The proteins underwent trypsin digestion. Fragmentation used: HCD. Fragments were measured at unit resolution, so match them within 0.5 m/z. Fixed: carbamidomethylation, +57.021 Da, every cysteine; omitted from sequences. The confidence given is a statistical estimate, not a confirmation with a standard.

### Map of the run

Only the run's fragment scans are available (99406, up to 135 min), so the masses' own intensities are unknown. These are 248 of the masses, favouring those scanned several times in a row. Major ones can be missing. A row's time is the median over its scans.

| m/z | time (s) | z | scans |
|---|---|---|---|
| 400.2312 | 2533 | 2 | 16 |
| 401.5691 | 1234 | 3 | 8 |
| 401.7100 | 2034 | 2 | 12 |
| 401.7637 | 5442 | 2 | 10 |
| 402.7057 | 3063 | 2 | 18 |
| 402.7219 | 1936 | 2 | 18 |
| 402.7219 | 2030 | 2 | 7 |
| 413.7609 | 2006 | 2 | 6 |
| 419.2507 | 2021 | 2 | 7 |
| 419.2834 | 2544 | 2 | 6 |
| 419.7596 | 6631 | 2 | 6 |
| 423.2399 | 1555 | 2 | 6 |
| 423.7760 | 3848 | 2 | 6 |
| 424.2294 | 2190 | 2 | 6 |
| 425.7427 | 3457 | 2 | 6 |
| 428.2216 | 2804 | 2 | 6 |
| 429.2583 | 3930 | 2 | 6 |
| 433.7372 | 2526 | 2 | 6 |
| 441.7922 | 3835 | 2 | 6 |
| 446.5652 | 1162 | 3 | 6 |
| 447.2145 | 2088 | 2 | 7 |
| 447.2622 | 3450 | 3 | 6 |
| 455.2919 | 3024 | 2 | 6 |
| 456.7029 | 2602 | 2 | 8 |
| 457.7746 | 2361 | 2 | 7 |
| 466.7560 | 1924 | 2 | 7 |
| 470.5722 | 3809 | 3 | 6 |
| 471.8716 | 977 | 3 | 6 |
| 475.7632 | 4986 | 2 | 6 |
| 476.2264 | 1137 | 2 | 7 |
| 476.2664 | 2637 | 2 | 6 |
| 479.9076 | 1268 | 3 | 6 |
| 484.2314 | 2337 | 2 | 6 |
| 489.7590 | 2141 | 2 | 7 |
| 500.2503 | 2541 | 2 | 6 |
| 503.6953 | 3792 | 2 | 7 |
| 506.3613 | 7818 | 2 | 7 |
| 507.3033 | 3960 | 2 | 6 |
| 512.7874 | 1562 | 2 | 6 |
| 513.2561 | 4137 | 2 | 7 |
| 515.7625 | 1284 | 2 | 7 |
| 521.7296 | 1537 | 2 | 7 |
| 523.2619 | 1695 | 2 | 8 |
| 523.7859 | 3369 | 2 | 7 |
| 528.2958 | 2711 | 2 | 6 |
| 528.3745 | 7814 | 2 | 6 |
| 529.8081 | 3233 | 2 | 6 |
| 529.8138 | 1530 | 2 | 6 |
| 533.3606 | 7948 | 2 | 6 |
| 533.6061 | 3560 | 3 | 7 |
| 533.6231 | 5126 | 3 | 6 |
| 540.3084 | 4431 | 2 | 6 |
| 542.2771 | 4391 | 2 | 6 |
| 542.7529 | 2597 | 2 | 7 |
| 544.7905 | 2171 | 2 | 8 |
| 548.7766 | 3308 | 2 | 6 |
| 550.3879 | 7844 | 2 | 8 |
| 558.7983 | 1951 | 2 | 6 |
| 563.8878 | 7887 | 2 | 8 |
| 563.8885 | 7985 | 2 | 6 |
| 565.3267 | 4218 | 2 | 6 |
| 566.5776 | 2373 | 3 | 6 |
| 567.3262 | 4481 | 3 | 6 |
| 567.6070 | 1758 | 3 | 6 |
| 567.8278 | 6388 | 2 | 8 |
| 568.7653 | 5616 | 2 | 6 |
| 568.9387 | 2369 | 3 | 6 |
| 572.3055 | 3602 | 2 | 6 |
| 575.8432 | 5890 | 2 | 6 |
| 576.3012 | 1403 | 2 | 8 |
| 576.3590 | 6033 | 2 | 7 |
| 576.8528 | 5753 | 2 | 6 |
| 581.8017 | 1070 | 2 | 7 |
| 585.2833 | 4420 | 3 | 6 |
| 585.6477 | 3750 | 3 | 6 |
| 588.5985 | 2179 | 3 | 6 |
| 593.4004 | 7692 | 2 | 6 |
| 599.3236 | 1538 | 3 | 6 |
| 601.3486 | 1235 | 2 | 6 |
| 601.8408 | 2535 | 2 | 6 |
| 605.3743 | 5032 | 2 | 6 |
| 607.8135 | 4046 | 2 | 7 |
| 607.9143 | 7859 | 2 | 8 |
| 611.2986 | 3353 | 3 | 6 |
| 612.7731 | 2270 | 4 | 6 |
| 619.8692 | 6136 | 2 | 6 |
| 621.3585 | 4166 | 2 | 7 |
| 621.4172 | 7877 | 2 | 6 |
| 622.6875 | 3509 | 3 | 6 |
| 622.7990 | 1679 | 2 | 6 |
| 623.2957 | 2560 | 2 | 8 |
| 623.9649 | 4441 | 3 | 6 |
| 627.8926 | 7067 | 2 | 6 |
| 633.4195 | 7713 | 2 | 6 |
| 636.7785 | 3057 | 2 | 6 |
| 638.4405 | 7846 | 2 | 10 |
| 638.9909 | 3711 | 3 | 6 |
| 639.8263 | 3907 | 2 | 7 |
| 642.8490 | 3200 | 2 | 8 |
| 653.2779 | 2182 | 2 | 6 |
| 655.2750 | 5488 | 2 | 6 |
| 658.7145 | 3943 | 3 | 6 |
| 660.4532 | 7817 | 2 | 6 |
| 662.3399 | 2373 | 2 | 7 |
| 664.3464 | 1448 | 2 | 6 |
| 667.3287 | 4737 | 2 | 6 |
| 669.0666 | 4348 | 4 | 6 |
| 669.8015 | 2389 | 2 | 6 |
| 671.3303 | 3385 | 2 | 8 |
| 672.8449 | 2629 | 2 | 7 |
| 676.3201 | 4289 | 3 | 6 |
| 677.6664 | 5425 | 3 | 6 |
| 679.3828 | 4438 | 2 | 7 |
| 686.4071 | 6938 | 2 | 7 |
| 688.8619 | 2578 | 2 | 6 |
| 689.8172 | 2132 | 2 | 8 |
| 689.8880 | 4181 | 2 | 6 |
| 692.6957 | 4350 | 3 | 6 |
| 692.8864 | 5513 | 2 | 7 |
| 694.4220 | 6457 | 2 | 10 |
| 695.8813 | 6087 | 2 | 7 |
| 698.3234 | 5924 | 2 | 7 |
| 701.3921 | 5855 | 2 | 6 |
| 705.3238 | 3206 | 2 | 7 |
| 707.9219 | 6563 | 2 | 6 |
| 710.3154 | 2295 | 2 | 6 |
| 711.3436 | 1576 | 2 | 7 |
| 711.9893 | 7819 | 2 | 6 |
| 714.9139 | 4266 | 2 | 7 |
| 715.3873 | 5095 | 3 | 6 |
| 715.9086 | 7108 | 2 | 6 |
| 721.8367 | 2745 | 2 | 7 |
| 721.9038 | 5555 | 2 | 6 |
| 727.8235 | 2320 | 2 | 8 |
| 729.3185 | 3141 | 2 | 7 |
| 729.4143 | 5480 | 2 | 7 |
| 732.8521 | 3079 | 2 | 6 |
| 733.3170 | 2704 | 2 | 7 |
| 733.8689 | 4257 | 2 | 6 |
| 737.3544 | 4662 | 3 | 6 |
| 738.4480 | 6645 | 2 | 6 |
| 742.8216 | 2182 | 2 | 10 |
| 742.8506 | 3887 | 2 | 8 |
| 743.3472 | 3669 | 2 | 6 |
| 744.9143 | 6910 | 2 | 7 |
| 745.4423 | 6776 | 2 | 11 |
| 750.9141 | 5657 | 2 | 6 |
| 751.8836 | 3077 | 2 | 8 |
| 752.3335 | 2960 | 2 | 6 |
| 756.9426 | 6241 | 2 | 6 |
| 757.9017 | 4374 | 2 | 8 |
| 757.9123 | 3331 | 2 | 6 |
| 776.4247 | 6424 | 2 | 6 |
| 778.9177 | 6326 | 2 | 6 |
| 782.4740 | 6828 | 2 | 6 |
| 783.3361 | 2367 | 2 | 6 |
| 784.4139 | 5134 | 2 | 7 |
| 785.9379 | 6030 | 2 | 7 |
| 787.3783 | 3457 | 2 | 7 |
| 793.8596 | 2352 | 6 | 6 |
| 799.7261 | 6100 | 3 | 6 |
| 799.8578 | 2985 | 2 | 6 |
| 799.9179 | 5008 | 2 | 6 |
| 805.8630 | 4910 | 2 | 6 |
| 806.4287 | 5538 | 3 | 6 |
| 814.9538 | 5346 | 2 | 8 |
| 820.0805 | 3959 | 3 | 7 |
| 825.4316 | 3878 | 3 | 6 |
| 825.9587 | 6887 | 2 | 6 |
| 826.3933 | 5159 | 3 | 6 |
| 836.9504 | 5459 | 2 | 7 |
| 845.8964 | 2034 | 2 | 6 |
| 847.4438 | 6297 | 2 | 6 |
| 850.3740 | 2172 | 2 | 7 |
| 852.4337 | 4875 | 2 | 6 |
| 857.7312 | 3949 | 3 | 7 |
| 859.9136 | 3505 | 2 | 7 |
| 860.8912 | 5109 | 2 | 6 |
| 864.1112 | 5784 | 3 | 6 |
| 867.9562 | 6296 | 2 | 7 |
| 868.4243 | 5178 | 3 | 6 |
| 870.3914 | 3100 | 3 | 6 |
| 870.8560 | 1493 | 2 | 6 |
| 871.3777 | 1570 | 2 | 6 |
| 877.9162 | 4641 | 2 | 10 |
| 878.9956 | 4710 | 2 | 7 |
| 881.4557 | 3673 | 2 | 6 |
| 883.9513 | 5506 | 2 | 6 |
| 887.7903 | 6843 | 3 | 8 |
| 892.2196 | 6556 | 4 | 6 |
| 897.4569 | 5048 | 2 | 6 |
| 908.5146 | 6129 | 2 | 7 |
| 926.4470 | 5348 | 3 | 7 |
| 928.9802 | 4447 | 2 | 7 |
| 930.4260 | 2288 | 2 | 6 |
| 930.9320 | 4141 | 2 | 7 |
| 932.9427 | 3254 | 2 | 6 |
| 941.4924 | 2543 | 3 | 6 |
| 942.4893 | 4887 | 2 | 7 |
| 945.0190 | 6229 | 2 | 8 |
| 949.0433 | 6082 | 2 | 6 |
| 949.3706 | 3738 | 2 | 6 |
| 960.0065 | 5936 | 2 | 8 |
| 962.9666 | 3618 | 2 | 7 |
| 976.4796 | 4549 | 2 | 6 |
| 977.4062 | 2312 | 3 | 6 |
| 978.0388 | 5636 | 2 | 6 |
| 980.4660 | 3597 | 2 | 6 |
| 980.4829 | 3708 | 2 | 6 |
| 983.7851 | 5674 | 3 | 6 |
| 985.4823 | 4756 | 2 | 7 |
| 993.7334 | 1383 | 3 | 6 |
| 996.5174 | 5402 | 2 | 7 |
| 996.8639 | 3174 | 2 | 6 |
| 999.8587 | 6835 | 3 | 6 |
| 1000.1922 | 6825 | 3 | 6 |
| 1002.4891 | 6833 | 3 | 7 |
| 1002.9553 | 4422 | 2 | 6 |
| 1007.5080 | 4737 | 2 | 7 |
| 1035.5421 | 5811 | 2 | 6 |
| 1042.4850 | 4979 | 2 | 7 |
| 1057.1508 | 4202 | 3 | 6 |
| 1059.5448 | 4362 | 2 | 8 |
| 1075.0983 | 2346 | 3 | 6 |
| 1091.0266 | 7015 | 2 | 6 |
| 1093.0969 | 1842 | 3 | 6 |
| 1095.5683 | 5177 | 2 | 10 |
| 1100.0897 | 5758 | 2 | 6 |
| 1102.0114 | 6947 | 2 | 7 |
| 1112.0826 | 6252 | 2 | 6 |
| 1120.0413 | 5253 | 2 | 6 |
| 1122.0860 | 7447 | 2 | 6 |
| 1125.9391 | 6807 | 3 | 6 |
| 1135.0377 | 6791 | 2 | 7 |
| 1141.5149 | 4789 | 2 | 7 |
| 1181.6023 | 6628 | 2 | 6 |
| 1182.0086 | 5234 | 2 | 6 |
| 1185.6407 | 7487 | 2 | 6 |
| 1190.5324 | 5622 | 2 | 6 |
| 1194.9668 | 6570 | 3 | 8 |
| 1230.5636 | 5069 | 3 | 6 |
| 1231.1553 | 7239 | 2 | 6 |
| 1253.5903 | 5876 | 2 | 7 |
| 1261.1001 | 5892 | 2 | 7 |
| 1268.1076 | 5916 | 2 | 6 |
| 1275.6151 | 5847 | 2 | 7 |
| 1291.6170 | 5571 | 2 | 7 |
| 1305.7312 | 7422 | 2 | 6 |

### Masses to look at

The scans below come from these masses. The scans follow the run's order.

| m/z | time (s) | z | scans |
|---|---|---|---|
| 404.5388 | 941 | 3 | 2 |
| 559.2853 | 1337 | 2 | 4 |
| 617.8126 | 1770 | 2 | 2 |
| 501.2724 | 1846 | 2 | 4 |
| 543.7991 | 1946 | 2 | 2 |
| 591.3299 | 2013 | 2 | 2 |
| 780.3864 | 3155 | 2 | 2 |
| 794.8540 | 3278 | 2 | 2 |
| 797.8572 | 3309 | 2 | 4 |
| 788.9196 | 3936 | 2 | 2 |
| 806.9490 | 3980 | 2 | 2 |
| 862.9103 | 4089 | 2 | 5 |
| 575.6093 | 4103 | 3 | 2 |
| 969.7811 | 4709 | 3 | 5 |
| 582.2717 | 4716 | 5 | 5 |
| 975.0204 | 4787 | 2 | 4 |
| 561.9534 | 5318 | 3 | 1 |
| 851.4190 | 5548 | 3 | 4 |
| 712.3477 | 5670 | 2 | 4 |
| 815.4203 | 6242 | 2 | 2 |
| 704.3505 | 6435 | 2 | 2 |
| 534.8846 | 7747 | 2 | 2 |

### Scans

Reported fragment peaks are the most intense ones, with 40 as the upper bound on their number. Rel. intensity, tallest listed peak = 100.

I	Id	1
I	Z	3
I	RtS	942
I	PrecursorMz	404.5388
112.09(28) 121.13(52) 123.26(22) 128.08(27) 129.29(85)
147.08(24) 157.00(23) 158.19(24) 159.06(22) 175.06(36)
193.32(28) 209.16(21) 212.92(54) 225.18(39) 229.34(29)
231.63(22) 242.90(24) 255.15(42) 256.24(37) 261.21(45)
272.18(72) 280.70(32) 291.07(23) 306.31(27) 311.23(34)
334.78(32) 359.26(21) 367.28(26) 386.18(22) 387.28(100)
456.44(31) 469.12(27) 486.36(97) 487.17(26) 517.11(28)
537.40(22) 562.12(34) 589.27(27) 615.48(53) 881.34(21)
Possible sequences:
1. HSEDKETLPR (very high, 99%)
Fragment assignments:
y4 486.36
y2 272.18
y5 615.48
b2 225.18
y1 175.06
y3^2 193.32
b4 469.12
y3-H2O 367.28
y4 iso1 487.17
y1-NH3 158.19
y9^3 359.26

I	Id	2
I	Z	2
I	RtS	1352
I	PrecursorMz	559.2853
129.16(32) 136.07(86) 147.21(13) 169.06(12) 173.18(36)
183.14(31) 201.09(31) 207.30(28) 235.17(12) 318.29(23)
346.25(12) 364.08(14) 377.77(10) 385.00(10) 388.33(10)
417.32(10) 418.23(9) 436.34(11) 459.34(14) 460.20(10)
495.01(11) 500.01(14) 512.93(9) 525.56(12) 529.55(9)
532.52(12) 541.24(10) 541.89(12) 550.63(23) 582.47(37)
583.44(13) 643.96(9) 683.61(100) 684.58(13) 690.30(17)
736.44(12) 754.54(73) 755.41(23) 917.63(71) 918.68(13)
Possible sequences:
1. EAYATGHAGLK (very high, 99%)
Fragment assignments:
y7 683.61
imm. Y 136.07
y8 754.54
y9 917.63
y6 582.47
a2 173.18
y1-H2O 129.16
b2 201.09
b2-H2O 183.14
y8 iso1 755.41
precursor-H2O^2 550.63
b3 364.08
y9^2 459.34
y1 147.21
y6 iso1 583.44
y9 iso1 918.68
y7 iso1 684.58
b3-H2O 346.25
y5 525.56
y8-H2O 736.44
y10^2 495.01
b4-H2O 417.32
y8^2 377.77
y4 388.33

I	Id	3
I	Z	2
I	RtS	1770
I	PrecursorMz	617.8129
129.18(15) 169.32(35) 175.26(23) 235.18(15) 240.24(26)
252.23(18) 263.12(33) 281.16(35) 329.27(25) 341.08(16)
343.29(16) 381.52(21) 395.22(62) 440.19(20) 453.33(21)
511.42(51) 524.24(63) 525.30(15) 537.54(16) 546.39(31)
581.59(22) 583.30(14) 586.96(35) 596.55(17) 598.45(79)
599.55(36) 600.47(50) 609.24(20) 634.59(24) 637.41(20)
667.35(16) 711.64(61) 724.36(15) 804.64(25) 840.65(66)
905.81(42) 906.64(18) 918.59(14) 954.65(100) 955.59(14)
Possible sequences:
1. [Acetyl]-THNEISPAPAR (very high, 99%)
Fragment assignments:
y9 954.65
y6 598.45
y8 840.65
b4 524.24
b3 395.22
y7 711.64
y5 511.42
y6 iso1 599.55
b2 281.16
y10^2 546.39
y1 175.26
precursor-H2O^2 609.24
b5 637.41
y10-H2O^2 537.54
y3 343.29
b4 iso1 525.30
b6 724.36
y9 iso1 955.59

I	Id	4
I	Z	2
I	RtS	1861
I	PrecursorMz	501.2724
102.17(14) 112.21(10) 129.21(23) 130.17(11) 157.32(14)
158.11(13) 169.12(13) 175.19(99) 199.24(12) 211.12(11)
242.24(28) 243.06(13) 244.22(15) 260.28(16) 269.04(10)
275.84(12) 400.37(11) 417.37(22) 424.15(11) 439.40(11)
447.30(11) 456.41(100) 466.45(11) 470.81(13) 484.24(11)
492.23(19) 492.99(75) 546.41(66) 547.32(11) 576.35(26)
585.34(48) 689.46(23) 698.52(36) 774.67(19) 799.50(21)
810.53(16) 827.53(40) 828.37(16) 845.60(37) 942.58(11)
Possible sequences:
1. RAIDELER (very high, 99%)
Fragment assignments:
b4 456.41
y1 175.19
y4 546.41
b5 585.34
b7 827.53
y7 845.60
b6 698.52
a1 129.21
y3 417.37
a7 799.50
precursor-H2O^2 492.23
b7-NH3 810.53
b7 iso1 828.37
y3-NH3 400.37
y4 iso1 547.32
b4-NH3 439.40

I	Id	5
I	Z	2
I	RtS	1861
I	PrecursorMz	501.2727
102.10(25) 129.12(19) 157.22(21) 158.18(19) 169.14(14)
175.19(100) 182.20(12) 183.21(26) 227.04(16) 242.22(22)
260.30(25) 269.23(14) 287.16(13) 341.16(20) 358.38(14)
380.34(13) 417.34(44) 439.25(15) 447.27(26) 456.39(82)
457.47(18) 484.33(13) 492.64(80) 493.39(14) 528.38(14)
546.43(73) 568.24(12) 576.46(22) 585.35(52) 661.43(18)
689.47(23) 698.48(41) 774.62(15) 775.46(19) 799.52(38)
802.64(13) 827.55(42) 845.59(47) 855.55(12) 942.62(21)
The same precursor as scan 4 and at about the same time. Recurring here: scan 4's b4, b5, b6, b7, y1, y3, y4 and y7.
Possible sequences:
1. RAIDELER (very high, 99%)
Fragment assignments:
y1 175.19
b4 456.39
precursor-H2O^2 492.64
y4 546.43
b5 585.35
y7 845.59
y3 417.34
b7 827.55
b6 698.48
y1-H2O 157.22
a1 129.12
y5 661.43
b4 iso1 457.47
y6 774.62
b4-NH3 439.25
y4-H2O 528.38
y2-NH3 287.16

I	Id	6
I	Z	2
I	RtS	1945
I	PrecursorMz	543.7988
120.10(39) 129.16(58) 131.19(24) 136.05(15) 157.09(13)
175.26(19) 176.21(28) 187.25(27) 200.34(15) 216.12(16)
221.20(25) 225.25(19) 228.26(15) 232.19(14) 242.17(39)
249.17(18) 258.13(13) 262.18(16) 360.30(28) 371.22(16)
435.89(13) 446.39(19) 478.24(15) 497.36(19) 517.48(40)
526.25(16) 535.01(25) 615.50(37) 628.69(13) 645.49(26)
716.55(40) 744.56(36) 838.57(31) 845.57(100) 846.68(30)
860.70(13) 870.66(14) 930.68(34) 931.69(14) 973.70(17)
Possible sequences:
1. IQEAQAALSR (very high, 99%)
Fragment assignments:
y8 845.57
y7 716.55
y5 517.48
b2 242.17
y8 iso1 846.68
y6 645.49
precursor-H2O^2 535.01
y4 446.39
y1 175.26
b2-NH3 225.25
y9 973.70
b3 371.22
y2 262.18

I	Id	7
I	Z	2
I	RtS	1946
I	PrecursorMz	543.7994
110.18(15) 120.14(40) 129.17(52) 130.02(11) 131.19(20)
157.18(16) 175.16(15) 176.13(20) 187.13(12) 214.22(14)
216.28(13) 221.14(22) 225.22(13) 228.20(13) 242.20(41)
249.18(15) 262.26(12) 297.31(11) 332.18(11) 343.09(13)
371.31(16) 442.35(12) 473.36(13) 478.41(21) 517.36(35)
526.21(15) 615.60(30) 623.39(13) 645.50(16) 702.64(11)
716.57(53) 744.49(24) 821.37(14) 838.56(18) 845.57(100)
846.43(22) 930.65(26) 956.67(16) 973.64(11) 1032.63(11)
The same precursor as scan 6 and at about the same time. Recurring here: that scan's b3, y1, y2, y5, y6, y7, y8 and y9.
Possible sequences:
1. IQEAQAALSR (very high, 99%)
Fragment assignments:
y8 845.57
y7 716.57
b2 242.20
y5 517.36
y8 iso1 846.43
b3 371.31
y1-H2O 157.18
y9-NH3 956.67
y6 645.50
y1 175.16
a2 214.22
b6-H2O 623.39
b2-NH3 225.22
y2 262.26
b4 442.35
y9 973.64

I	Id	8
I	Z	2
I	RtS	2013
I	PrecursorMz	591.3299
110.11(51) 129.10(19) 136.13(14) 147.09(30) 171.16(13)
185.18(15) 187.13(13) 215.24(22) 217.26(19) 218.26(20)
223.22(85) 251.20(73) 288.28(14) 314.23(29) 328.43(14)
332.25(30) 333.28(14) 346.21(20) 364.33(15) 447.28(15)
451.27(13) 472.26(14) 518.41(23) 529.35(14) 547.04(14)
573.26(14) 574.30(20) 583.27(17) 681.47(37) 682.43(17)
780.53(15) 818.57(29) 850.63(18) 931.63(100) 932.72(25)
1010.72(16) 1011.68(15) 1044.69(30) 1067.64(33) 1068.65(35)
Possible sequences:
1. HILVATEAEAK (very high, 99%)
Fragment assignments:
y9 931.63
a2 223.22
b2 251.20
y1 147.09
y10 1044.69
y8 818.57
y9 iso1 932.72
b10^2 518.41
y2 218.26
b3-H2O 346.21
y1-H2O 129.10
b3 364.33
y5-H2O 529.35

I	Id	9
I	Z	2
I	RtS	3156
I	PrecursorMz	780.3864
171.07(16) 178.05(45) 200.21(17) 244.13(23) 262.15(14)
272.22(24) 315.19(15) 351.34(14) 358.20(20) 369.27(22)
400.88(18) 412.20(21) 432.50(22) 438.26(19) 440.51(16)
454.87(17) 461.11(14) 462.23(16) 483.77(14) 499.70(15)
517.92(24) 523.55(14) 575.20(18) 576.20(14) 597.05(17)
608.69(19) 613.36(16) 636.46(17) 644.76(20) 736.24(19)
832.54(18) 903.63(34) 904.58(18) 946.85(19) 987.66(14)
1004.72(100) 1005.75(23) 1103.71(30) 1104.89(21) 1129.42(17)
Possible sequences:
1. VNGDAVTAEQLESAR (high, 90%)
Fragment assignments:
y9 1004.72
y8 903.63
y10 1103.71
y9 iso1 1005.75
b4-NH3 369.27
y10 iso1 1104.89
a4 358.20
y8 iso1 904.58
y7 832.54
y5 575.20
y4 462.23
y9-NH3 987.66

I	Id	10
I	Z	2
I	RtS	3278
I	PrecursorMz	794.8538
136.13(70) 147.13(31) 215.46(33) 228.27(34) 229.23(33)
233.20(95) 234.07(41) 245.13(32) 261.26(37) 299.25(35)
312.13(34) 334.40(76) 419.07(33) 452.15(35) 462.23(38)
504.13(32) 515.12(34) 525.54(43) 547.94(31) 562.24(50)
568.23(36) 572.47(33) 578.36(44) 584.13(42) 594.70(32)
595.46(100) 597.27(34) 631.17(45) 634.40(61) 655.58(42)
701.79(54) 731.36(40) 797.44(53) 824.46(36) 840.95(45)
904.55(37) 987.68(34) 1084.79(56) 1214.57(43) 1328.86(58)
Possible sequences:
1. FLDEDATYTEEQK (high, 90%)
Fragment assignments:
a2 233.20
imm. Y 136.13
y5 634.40
y6 797.44
b2 261.26
y1 147.13

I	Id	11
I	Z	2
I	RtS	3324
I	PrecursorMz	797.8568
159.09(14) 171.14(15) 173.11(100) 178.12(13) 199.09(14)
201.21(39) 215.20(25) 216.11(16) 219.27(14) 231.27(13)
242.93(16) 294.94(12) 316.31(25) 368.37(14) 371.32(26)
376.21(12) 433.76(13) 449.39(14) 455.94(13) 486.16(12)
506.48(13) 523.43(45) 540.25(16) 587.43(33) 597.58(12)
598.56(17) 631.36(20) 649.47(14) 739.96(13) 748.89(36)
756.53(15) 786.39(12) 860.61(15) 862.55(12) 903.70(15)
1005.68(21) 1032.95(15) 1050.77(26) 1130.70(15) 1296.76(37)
Possible sequences:
1. TVDMES[Phospho]TEVFTKK (low, 40%)
2. TVDMEST[Phospho]EVFTKK (very low, 35%)
3. something unlisted (very low, 25%)
Fragment assignments (best match):
a2 173.11
y4 523.43
b2 201.21
y11-H3PO4 1296.76
precursor-H3PO4^2 748.89
y9-H3PO4 1050.77
b3 316.31
y4-NH3 506.48
y3 376.21

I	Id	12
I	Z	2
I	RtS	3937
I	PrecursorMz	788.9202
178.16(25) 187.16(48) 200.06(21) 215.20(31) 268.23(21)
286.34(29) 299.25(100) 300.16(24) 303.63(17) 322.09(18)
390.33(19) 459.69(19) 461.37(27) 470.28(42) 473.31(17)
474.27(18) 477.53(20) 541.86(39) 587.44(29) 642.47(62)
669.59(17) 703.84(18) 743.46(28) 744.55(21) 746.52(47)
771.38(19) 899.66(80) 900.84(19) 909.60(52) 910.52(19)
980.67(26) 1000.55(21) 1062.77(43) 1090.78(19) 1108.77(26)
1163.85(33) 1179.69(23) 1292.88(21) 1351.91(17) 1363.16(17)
Possible sequences:
1. TLAQTYGVTPEQLR (very high, 99%)
Fragment assignments:
y8 899.66
y5 642.47
a2 187.16
y9 1062.77
y10 1163.85
b2 215.20
b3 286.34
y6 743.46
b3-H2O 268.23
y8 iso1 900.84

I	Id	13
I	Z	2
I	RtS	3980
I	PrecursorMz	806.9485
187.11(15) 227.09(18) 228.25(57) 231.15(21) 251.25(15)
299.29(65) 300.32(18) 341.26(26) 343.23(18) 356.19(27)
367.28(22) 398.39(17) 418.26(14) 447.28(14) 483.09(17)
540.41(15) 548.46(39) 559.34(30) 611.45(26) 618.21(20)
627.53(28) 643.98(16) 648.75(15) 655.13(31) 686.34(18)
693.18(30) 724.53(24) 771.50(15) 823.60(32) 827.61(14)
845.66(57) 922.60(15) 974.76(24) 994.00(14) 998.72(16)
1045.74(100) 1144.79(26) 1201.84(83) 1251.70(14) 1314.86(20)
Possible sequences:
1. INALGVAEPTVTVSGGK (very high, 99%)
Fragment assignments:
y11 1045.74
y13 1201.84
b3 299.29
b2 228.25
y9 845.66
y6 548.46
y12 1144.79
a7 611.45
y10 974.76
y14 1314.86
a6 540.41
y5 447.28
y9-H2O 827.61

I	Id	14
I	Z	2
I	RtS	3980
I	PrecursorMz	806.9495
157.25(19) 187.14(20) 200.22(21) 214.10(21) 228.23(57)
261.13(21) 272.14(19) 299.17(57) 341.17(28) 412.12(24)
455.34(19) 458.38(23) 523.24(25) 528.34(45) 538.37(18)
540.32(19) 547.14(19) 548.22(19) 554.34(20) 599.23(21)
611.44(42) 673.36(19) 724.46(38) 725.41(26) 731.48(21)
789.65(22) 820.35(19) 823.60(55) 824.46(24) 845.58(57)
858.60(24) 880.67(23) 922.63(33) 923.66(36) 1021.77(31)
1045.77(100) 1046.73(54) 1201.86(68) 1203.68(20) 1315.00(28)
The same precursor as scan 13 and at about the same time. The peaks in common include scan 13's b2, b3, y6, y9, y11, y13 and y14.
Possible sequences:
1. INALGVAEPTVTVSGGK (high, 90%)
Fragment assignments:
y11 1045.77
y13 1201.86
b2 228.23
y9 845.58
b3 299.17
y11 iso1 1046.73
a7 611.44
y14 1315.00
y11^2 523.24
b4 412.12
y8-NH3 731.48
y3 261.13
a2 200.22
y2-NH3 187.14
a6 540.32
y6 548.22

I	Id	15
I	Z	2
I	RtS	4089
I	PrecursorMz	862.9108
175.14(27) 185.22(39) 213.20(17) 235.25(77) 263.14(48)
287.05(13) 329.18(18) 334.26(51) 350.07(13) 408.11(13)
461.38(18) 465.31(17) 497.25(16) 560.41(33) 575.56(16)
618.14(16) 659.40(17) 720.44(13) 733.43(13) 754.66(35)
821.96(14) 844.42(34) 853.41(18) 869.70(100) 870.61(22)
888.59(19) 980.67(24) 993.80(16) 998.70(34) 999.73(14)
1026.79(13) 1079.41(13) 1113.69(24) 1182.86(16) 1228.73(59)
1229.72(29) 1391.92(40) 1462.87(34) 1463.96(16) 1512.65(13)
Possible sequences:
1. VYAYDDEPLVVNGDR (very high, 99%)
Fragment assignments:
y8 869.70
a2 235.25
y11 1228.73
b3 334.26
b2 263.14
y12 1391.92
y9 998.70
y13 1462.87
y5 560.41
y11 iso1 1229.72
y1 175.14
y9-H2O 980.67
y10 1113.69
y8 iso1 870.61
y3-H2O 329.18
y4 461.38
y6 659.40
b4 497.25
y13 iso1 1463.96
y9 iso1 999.73

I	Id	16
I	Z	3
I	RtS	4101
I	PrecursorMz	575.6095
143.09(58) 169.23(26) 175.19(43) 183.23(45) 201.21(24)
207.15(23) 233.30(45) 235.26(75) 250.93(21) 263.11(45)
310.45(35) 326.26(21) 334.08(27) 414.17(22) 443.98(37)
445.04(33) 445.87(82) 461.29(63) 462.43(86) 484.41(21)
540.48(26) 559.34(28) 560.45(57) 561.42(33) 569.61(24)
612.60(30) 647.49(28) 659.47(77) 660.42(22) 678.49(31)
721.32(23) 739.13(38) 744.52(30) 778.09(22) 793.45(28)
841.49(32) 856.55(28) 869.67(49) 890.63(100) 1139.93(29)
Same neutral mass as scan 15, in a different charge state and at about the same time. Recurring here: scan 15's b2, b3, y1, y4, y5, y6 and y8.
Possible sequences:
1. VYAYDDEPLVVNGDR (very high, 99%)
Fragment assignments:
y6 659.47
a2 235.26
y4 461.29
y5 560.45
y8 869.67
b2 263.11
y1 175.19
b5 612.60
b7 856.55
b3 334.08
y6 iso1 660.42

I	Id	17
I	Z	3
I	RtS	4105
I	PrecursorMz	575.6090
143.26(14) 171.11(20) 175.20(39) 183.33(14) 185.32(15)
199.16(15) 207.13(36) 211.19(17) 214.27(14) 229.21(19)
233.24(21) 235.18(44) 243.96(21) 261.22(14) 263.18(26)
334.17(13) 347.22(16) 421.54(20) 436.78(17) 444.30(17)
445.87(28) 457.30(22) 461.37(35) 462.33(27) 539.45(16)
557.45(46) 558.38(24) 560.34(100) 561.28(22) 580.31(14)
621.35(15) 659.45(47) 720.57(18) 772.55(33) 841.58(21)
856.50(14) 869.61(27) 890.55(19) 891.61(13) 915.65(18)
Same precursor as scan 16 and at about the same time. Shared peaks include that scan's b2, b3, b7, y1, y4, y5, y6 and y8.
Possible sequences:
1. VYAYDDEPLVVNGDR (very high, 99%)
Fragment assignments:
y5 560.34
y6 659.45
y10^2 557.45
a2 235.18
y1 175.20
y4 461.37
y7 772.55
y8 869.61
b2 263.18
y5 iso1 561.28
y4-NH3 444.30
y3 347.22
b7 856.50
b3 334.17

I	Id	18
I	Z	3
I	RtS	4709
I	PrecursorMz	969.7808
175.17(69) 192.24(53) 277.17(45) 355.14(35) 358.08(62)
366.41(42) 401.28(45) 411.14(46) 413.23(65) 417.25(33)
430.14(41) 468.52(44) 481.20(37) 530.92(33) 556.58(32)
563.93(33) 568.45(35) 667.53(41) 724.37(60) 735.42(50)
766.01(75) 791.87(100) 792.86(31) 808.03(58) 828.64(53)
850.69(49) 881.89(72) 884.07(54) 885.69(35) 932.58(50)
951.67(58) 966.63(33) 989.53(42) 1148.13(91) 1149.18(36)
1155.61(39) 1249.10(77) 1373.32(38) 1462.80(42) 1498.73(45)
Possible sequences:
1. YTFSNPDEALHAVEQGEIDHQDHVR (high, 90%)
Fragment assignments:
y20^2 1148.13
y20^3 766.01
y23^3 881.89
y1 175.17
y3 411.14
y12 1462.80
y11^2 667.53
b4-H2O 481.20
y15^2 885.69

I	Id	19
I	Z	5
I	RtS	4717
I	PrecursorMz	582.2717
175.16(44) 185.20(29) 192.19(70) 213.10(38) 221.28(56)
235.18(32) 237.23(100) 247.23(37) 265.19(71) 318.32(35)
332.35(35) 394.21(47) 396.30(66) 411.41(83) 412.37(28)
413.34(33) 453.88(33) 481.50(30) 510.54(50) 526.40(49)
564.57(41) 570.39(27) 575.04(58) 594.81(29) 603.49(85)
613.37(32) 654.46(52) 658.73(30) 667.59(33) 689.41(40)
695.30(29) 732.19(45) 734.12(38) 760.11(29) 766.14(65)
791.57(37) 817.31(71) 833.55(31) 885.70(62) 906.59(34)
The same neutral mass as scan 18, at another charge and at about the same time. Shared peaks include that scan's y1, y3, y15^2 and y20^3.
Possible sequences:
1. YTFSNPDEALHAVEQGEIDHQDHVR (very high, 99%)
Fragment assignments:
a2 237.23
y3 411.41
b2 265.19
y14^2 817.31
y20^3 766.14
y15^2 885.70
y5 654.46
y4 526.40
y12^2 732.19
y1 175.16
y6 791.57
b2-H2O 247.23
y7 906.59
b5 613.37
y20-H2O^3 or y20-NH3^3 760.11
y18^3 695.30

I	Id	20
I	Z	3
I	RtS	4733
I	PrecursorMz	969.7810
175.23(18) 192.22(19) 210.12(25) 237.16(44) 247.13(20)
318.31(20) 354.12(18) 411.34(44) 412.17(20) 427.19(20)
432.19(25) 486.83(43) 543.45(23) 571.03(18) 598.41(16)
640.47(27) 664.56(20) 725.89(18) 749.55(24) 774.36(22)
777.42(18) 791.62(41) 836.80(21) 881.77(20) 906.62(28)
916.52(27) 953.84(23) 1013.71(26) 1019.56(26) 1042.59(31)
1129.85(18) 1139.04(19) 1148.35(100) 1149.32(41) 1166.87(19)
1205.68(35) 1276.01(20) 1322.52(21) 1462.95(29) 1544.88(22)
The same precursor as scan 18 and at about the same time. Shared peaks include scan 18's y1, y3, y12 and y20^2.
Possible sequences:
1. YTFSNPDEALHAVEQGEIDHQDHVR (high, 90%)
Fragment assignments:
y20^2 1148.35
y3 411.34
a2 237.16
y6 791.62
y10 1205.68
y12 1462.95
y7 906.62
y8 1019.56
y6-NH3 774.36
y13-NH3 1544.88
y23^2 1322.52
b2-H2O 247.13
y1 175.23

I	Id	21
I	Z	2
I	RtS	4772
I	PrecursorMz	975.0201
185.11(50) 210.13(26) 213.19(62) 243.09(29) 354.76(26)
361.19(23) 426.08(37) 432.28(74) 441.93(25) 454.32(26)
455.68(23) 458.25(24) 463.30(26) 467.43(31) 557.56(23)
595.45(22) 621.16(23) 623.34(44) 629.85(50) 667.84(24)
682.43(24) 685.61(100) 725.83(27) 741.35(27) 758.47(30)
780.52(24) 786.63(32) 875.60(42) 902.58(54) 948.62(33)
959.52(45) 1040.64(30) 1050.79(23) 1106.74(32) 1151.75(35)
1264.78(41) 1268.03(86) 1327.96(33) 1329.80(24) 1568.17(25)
Possible sequences:
1. LPGNQATPDSGLIPQLEAK (low, 60%)
2. something unlisted (low, 40%)
Fragment assignments:
y6 685.61
y12 1268.03
b13 1264.78
b12 1151.75
y15 1568.17
b7 682.43
y7-H2O 780.52

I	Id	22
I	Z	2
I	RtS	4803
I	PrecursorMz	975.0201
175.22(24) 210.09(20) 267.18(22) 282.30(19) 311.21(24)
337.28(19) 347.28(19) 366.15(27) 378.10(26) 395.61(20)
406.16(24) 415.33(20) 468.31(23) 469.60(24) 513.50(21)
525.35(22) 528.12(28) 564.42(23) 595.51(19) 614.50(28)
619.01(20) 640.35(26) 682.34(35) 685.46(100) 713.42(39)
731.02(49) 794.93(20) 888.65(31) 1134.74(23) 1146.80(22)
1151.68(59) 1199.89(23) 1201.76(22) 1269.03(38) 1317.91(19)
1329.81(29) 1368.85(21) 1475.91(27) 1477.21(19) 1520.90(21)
Possible sequences:
1. LPGNQATPDSGLIPQLEAK (high, 90%)
Fragment assignments:
y6 685.46
b12 1151.68
b7 682.34
b12-NH3 1134.74
b6-NH3 564.42
y13 1368.85
y3 347.28

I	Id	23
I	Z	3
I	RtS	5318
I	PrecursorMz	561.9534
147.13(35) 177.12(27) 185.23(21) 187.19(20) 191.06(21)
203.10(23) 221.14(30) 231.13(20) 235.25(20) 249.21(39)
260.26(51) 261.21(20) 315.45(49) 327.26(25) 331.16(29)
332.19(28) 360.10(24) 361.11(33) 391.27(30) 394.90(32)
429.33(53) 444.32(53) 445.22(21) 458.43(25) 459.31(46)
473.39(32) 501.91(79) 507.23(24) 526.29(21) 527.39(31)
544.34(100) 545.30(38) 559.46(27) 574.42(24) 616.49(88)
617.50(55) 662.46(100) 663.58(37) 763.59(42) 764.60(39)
Possible sequences:
1. FETPVFDSVTEATIK (high, 85%)
2. something unlisted (very low, 15%)
Fragment assignments:
y6 or b12^2 662.46
y2 260.26
a2 249.21
y1 147.13
y3 361.11
b3-H2O 360.10
b5 574.42

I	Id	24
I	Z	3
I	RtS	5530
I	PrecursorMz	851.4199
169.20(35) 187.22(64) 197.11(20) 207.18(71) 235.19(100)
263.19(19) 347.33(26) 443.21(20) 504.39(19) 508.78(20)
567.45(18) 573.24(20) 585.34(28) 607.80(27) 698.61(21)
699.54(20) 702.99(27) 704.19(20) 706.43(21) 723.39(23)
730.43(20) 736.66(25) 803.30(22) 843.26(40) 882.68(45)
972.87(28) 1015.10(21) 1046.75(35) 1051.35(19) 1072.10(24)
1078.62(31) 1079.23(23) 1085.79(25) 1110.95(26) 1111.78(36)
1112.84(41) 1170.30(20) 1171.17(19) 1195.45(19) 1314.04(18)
Possible sequences:
1. YAVGAFNTNNM[Oxidation]EITQAIIHTAEK (high, 90%)
Fragment assignments:
b2 235.19
a2 207.18
y8 882.68
y10 1111.78
y5 585.34
y17^2 972.87
y3 347.33
b7 723.39
y6 698.61
b7-NH3 706.43
y22^2 1195.45
y5-H2O 567.45

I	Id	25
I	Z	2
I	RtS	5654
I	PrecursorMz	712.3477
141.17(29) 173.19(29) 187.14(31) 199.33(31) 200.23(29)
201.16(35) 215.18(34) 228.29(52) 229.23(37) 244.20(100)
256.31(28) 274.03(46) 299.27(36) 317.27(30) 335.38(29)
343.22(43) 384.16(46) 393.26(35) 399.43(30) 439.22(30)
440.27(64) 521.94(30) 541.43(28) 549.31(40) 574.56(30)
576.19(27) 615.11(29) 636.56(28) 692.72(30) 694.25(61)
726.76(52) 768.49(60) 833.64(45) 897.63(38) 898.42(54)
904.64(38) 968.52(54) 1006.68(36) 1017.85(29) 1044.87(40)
Possible sequences:
1. VENLAEAFM[Oxidation]DLR (high, 90%)
Fragment assignments:
y6 768.49
y8 968.52
b3 343.22
y7 897.63
a2 201.16
y9^2 541.43

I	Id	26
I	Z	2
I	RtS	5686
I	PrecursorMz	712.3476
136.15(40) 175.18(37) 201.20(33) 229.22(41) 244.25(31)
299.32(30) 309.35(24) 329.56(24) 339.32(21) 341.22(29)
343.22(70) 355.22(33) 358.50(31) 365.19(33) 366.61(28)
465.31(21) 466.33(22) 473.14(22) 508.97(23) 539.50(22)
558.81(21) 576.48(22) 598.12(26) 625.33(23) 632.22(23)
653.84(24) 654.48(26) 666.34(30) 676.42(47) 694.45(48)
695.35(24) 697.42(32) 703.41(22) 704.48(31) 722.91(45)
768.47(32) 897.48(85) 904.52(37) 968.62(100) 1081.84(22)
Same precursor as scan 25. Shared peaks include that scan's b3, y6, y7 and y8.
Possible sequences:
1. VENLAEAFM[Oxidation]DLR (very high, 99%)
Fragment assignments:
y8 968.62
y7 897.48
b3 343.22
b2 229.22
y1 175.18
a2 201.20
y6 768.47
y5 697.42
y11-H2O^2 653.84
precursor-H2O^2 703.41

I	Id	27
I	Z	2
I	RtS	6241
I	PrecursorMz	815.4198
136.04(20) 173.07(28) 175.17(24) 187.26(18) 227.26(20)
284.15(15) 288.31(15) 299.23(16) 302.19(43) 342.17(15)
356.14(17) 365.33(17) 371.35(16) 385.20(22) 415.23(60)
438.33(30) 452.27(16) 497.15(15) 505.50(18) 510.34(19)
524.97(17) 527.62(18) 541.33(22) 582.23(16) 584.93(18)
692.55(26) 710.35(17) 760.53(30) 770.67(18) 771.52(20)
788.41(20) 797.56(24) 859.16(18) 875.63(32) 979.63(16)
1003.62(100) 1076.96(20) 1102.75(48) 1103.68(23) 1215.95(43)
Possible sequences:
1. DGELLVQDTLEEIR (very high, 99%)
Fragment assignments:
y8 1003.62
b4 415.23
y9 1102.75
b3 302.19
y10 1215.95
y7 875.63
y6 760.53
y7^2 438.33
b2 173.07
y1 175.17
y9 iso1 1103.68
b5-H2O 510.34
y2 288.31
b3-H2O 284.15

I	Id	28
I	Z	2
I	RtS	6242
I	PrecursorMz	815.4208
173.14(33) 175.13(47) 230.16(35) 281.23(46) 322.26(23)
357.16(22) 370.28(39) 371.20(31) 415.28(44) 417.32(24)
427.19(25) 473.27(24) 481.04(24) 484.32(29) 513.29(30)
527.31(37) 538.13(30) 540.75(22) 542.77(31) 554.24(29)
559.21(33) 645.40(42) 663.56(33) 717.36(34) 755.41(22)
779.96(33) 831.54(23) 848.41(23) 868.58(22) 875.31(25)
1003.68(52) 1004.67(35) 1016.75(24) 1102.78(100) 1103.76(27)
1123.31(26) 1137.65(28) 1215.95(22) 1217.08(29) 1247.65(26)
The same precursor as scan 27 and at about the same time. The peaks in common include that scan's b2, b4, y1, y7, y8, y9 and y10.
Possible sequences:
1. DGELLVQDTLEEIR (very high, 99%)
Fragment assignments:
y9 1102.78
y8 1003.68
y1 175.13
b4 415.28
y8 iso1 1004.67
b2 173.14
y9 iso1 1103.76
y7 875.31
y3 417.32
b7 755.41
y10 1215.95

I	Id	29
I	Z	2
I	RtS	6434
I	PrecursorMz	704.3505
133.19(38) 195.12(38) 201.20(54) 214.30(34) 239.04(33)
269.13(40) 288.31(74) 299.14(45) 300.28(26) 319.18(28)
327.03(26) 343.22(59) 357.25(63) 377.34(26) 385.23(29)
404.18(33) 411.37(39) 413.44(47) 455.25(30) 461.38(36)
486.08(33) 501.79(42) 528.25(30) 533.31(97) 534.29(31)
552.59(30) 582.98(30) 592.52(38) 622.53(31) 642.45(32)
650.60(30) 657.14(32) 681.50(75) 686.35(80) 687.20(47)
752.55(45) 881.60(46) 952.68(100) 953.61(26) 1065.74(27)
Against scan 26, the neutral mass is about 15.99 Da lighter. Shared peaks include that scan's b3. Shifted by that mass: that scan's y5 to 681.50, y6 to 752.55, y7 to 881.60, y8 to 952.68.
Possible sequences:
1. VENLAEAFMDLR (very high, 99%)
Fragment assignments:
y8 952.68
y5 681.50
y2 288.31
b3 343.22
a2 201.20
y7 881.60
y6 752.55
y3-H2O 385.23
y9 1065.74
y8 iso1 953.61

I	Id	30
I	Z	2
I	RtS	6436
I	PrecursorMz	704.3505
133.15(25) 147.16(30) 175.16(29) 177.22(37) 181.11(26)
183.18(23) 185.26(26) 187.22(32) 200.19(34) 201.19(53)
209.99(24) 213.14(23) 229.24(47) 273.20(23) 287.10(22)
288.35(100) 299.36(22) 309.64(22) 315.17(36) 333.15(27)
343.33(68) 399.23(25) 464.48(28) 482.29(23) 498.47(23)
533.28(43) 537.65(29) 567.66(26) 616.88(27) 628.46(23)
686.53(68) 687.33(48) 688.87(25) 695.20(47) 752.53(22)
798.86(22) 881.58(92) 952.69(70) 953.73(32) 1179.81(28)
Same precursor as scan 29 and at about the same time. The peaks in common include scan 29's b3, y2, y6, y7 and y8.
Possible sequences:
1. VENLAEAFMDLR (very high, 99%)
Fragment assignments:
y2 288.35
y7 881.58
y8 952.69
b3 343.33
a2 201.19
precursor-H2O^2 695.20
b2 229.24
y9^2 533.28
a3 315.17
y8 iso1 953.73
y1 175.16
y10 1179.81
a6 628.46
y6 752.53

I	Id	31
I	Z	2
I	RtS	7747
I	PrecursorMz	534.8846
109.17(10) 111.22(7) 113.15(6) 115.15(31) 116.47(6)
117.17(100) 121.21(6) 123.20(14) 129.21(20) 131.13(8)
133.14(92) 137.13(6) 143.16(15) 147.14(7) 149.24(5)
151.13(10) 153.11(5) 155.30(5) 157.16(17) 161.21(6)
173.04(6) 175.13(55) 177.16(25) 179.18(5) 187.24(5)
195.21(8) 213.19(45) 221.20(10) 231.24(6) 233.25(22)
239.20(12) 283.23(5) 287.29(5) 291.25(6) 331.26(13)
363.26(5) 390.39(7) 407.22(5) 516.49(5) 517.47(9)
Possible sequences: unidentified

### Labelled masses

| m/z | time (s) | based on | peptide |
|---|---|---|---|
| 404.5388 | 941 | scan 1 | HSEDKETLPR |
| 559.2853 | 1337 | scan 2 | EAYATGHAGLK |
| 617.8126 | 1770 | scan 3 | [Acetyl]-THNEISPAPAR |
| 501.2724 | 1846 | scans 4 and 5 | RAIDELER |
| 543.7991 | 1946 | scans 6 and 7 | IQEAQAALSR |
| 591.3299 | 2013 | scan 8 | HILVATEAEAK |
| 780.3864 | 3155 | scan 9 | VNGDAVTAEQLESAR |
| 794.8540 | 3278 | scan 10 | FLDEDATYTEEQK |
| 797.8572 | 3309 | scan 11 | TVDMES[Phospho]TEVFTKK (only a guess) |
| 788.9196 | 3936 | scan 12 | TLAQTYGVTPEQLR |
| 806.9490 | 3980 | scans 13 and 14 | INALGVAEPTVTVSGGK |
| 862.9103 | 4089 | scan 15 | VYAYDDEPLVVNGDR |
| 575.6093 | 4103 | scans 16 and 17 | VYAYDDEPLVVNGDR |
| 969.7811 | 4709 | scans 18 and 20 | YTFSNPDEALHAVEQGEIDHQDHVR |
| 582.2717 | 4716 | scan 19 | YTFSNPDEALHAVEQGEIDHQDHVR |
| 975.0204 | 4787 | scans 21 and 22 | LPGNQATPDSGLIPQLEAK |
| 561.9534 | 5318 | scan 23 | FETPVFDSVTEATIK |
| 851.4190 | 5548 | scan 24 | YAVGAFNTNNM[Oxidation]EITQAIIHTAEK |
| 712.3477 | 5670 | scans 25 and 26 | VENLAEAFM[Oxidation]DLR |
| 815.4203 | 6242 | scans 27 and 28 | DGELLVQDTLEEIR |
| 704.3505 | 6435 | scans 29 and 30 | VENLAEAFMDLR |
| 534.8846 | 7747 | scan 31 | not assigned |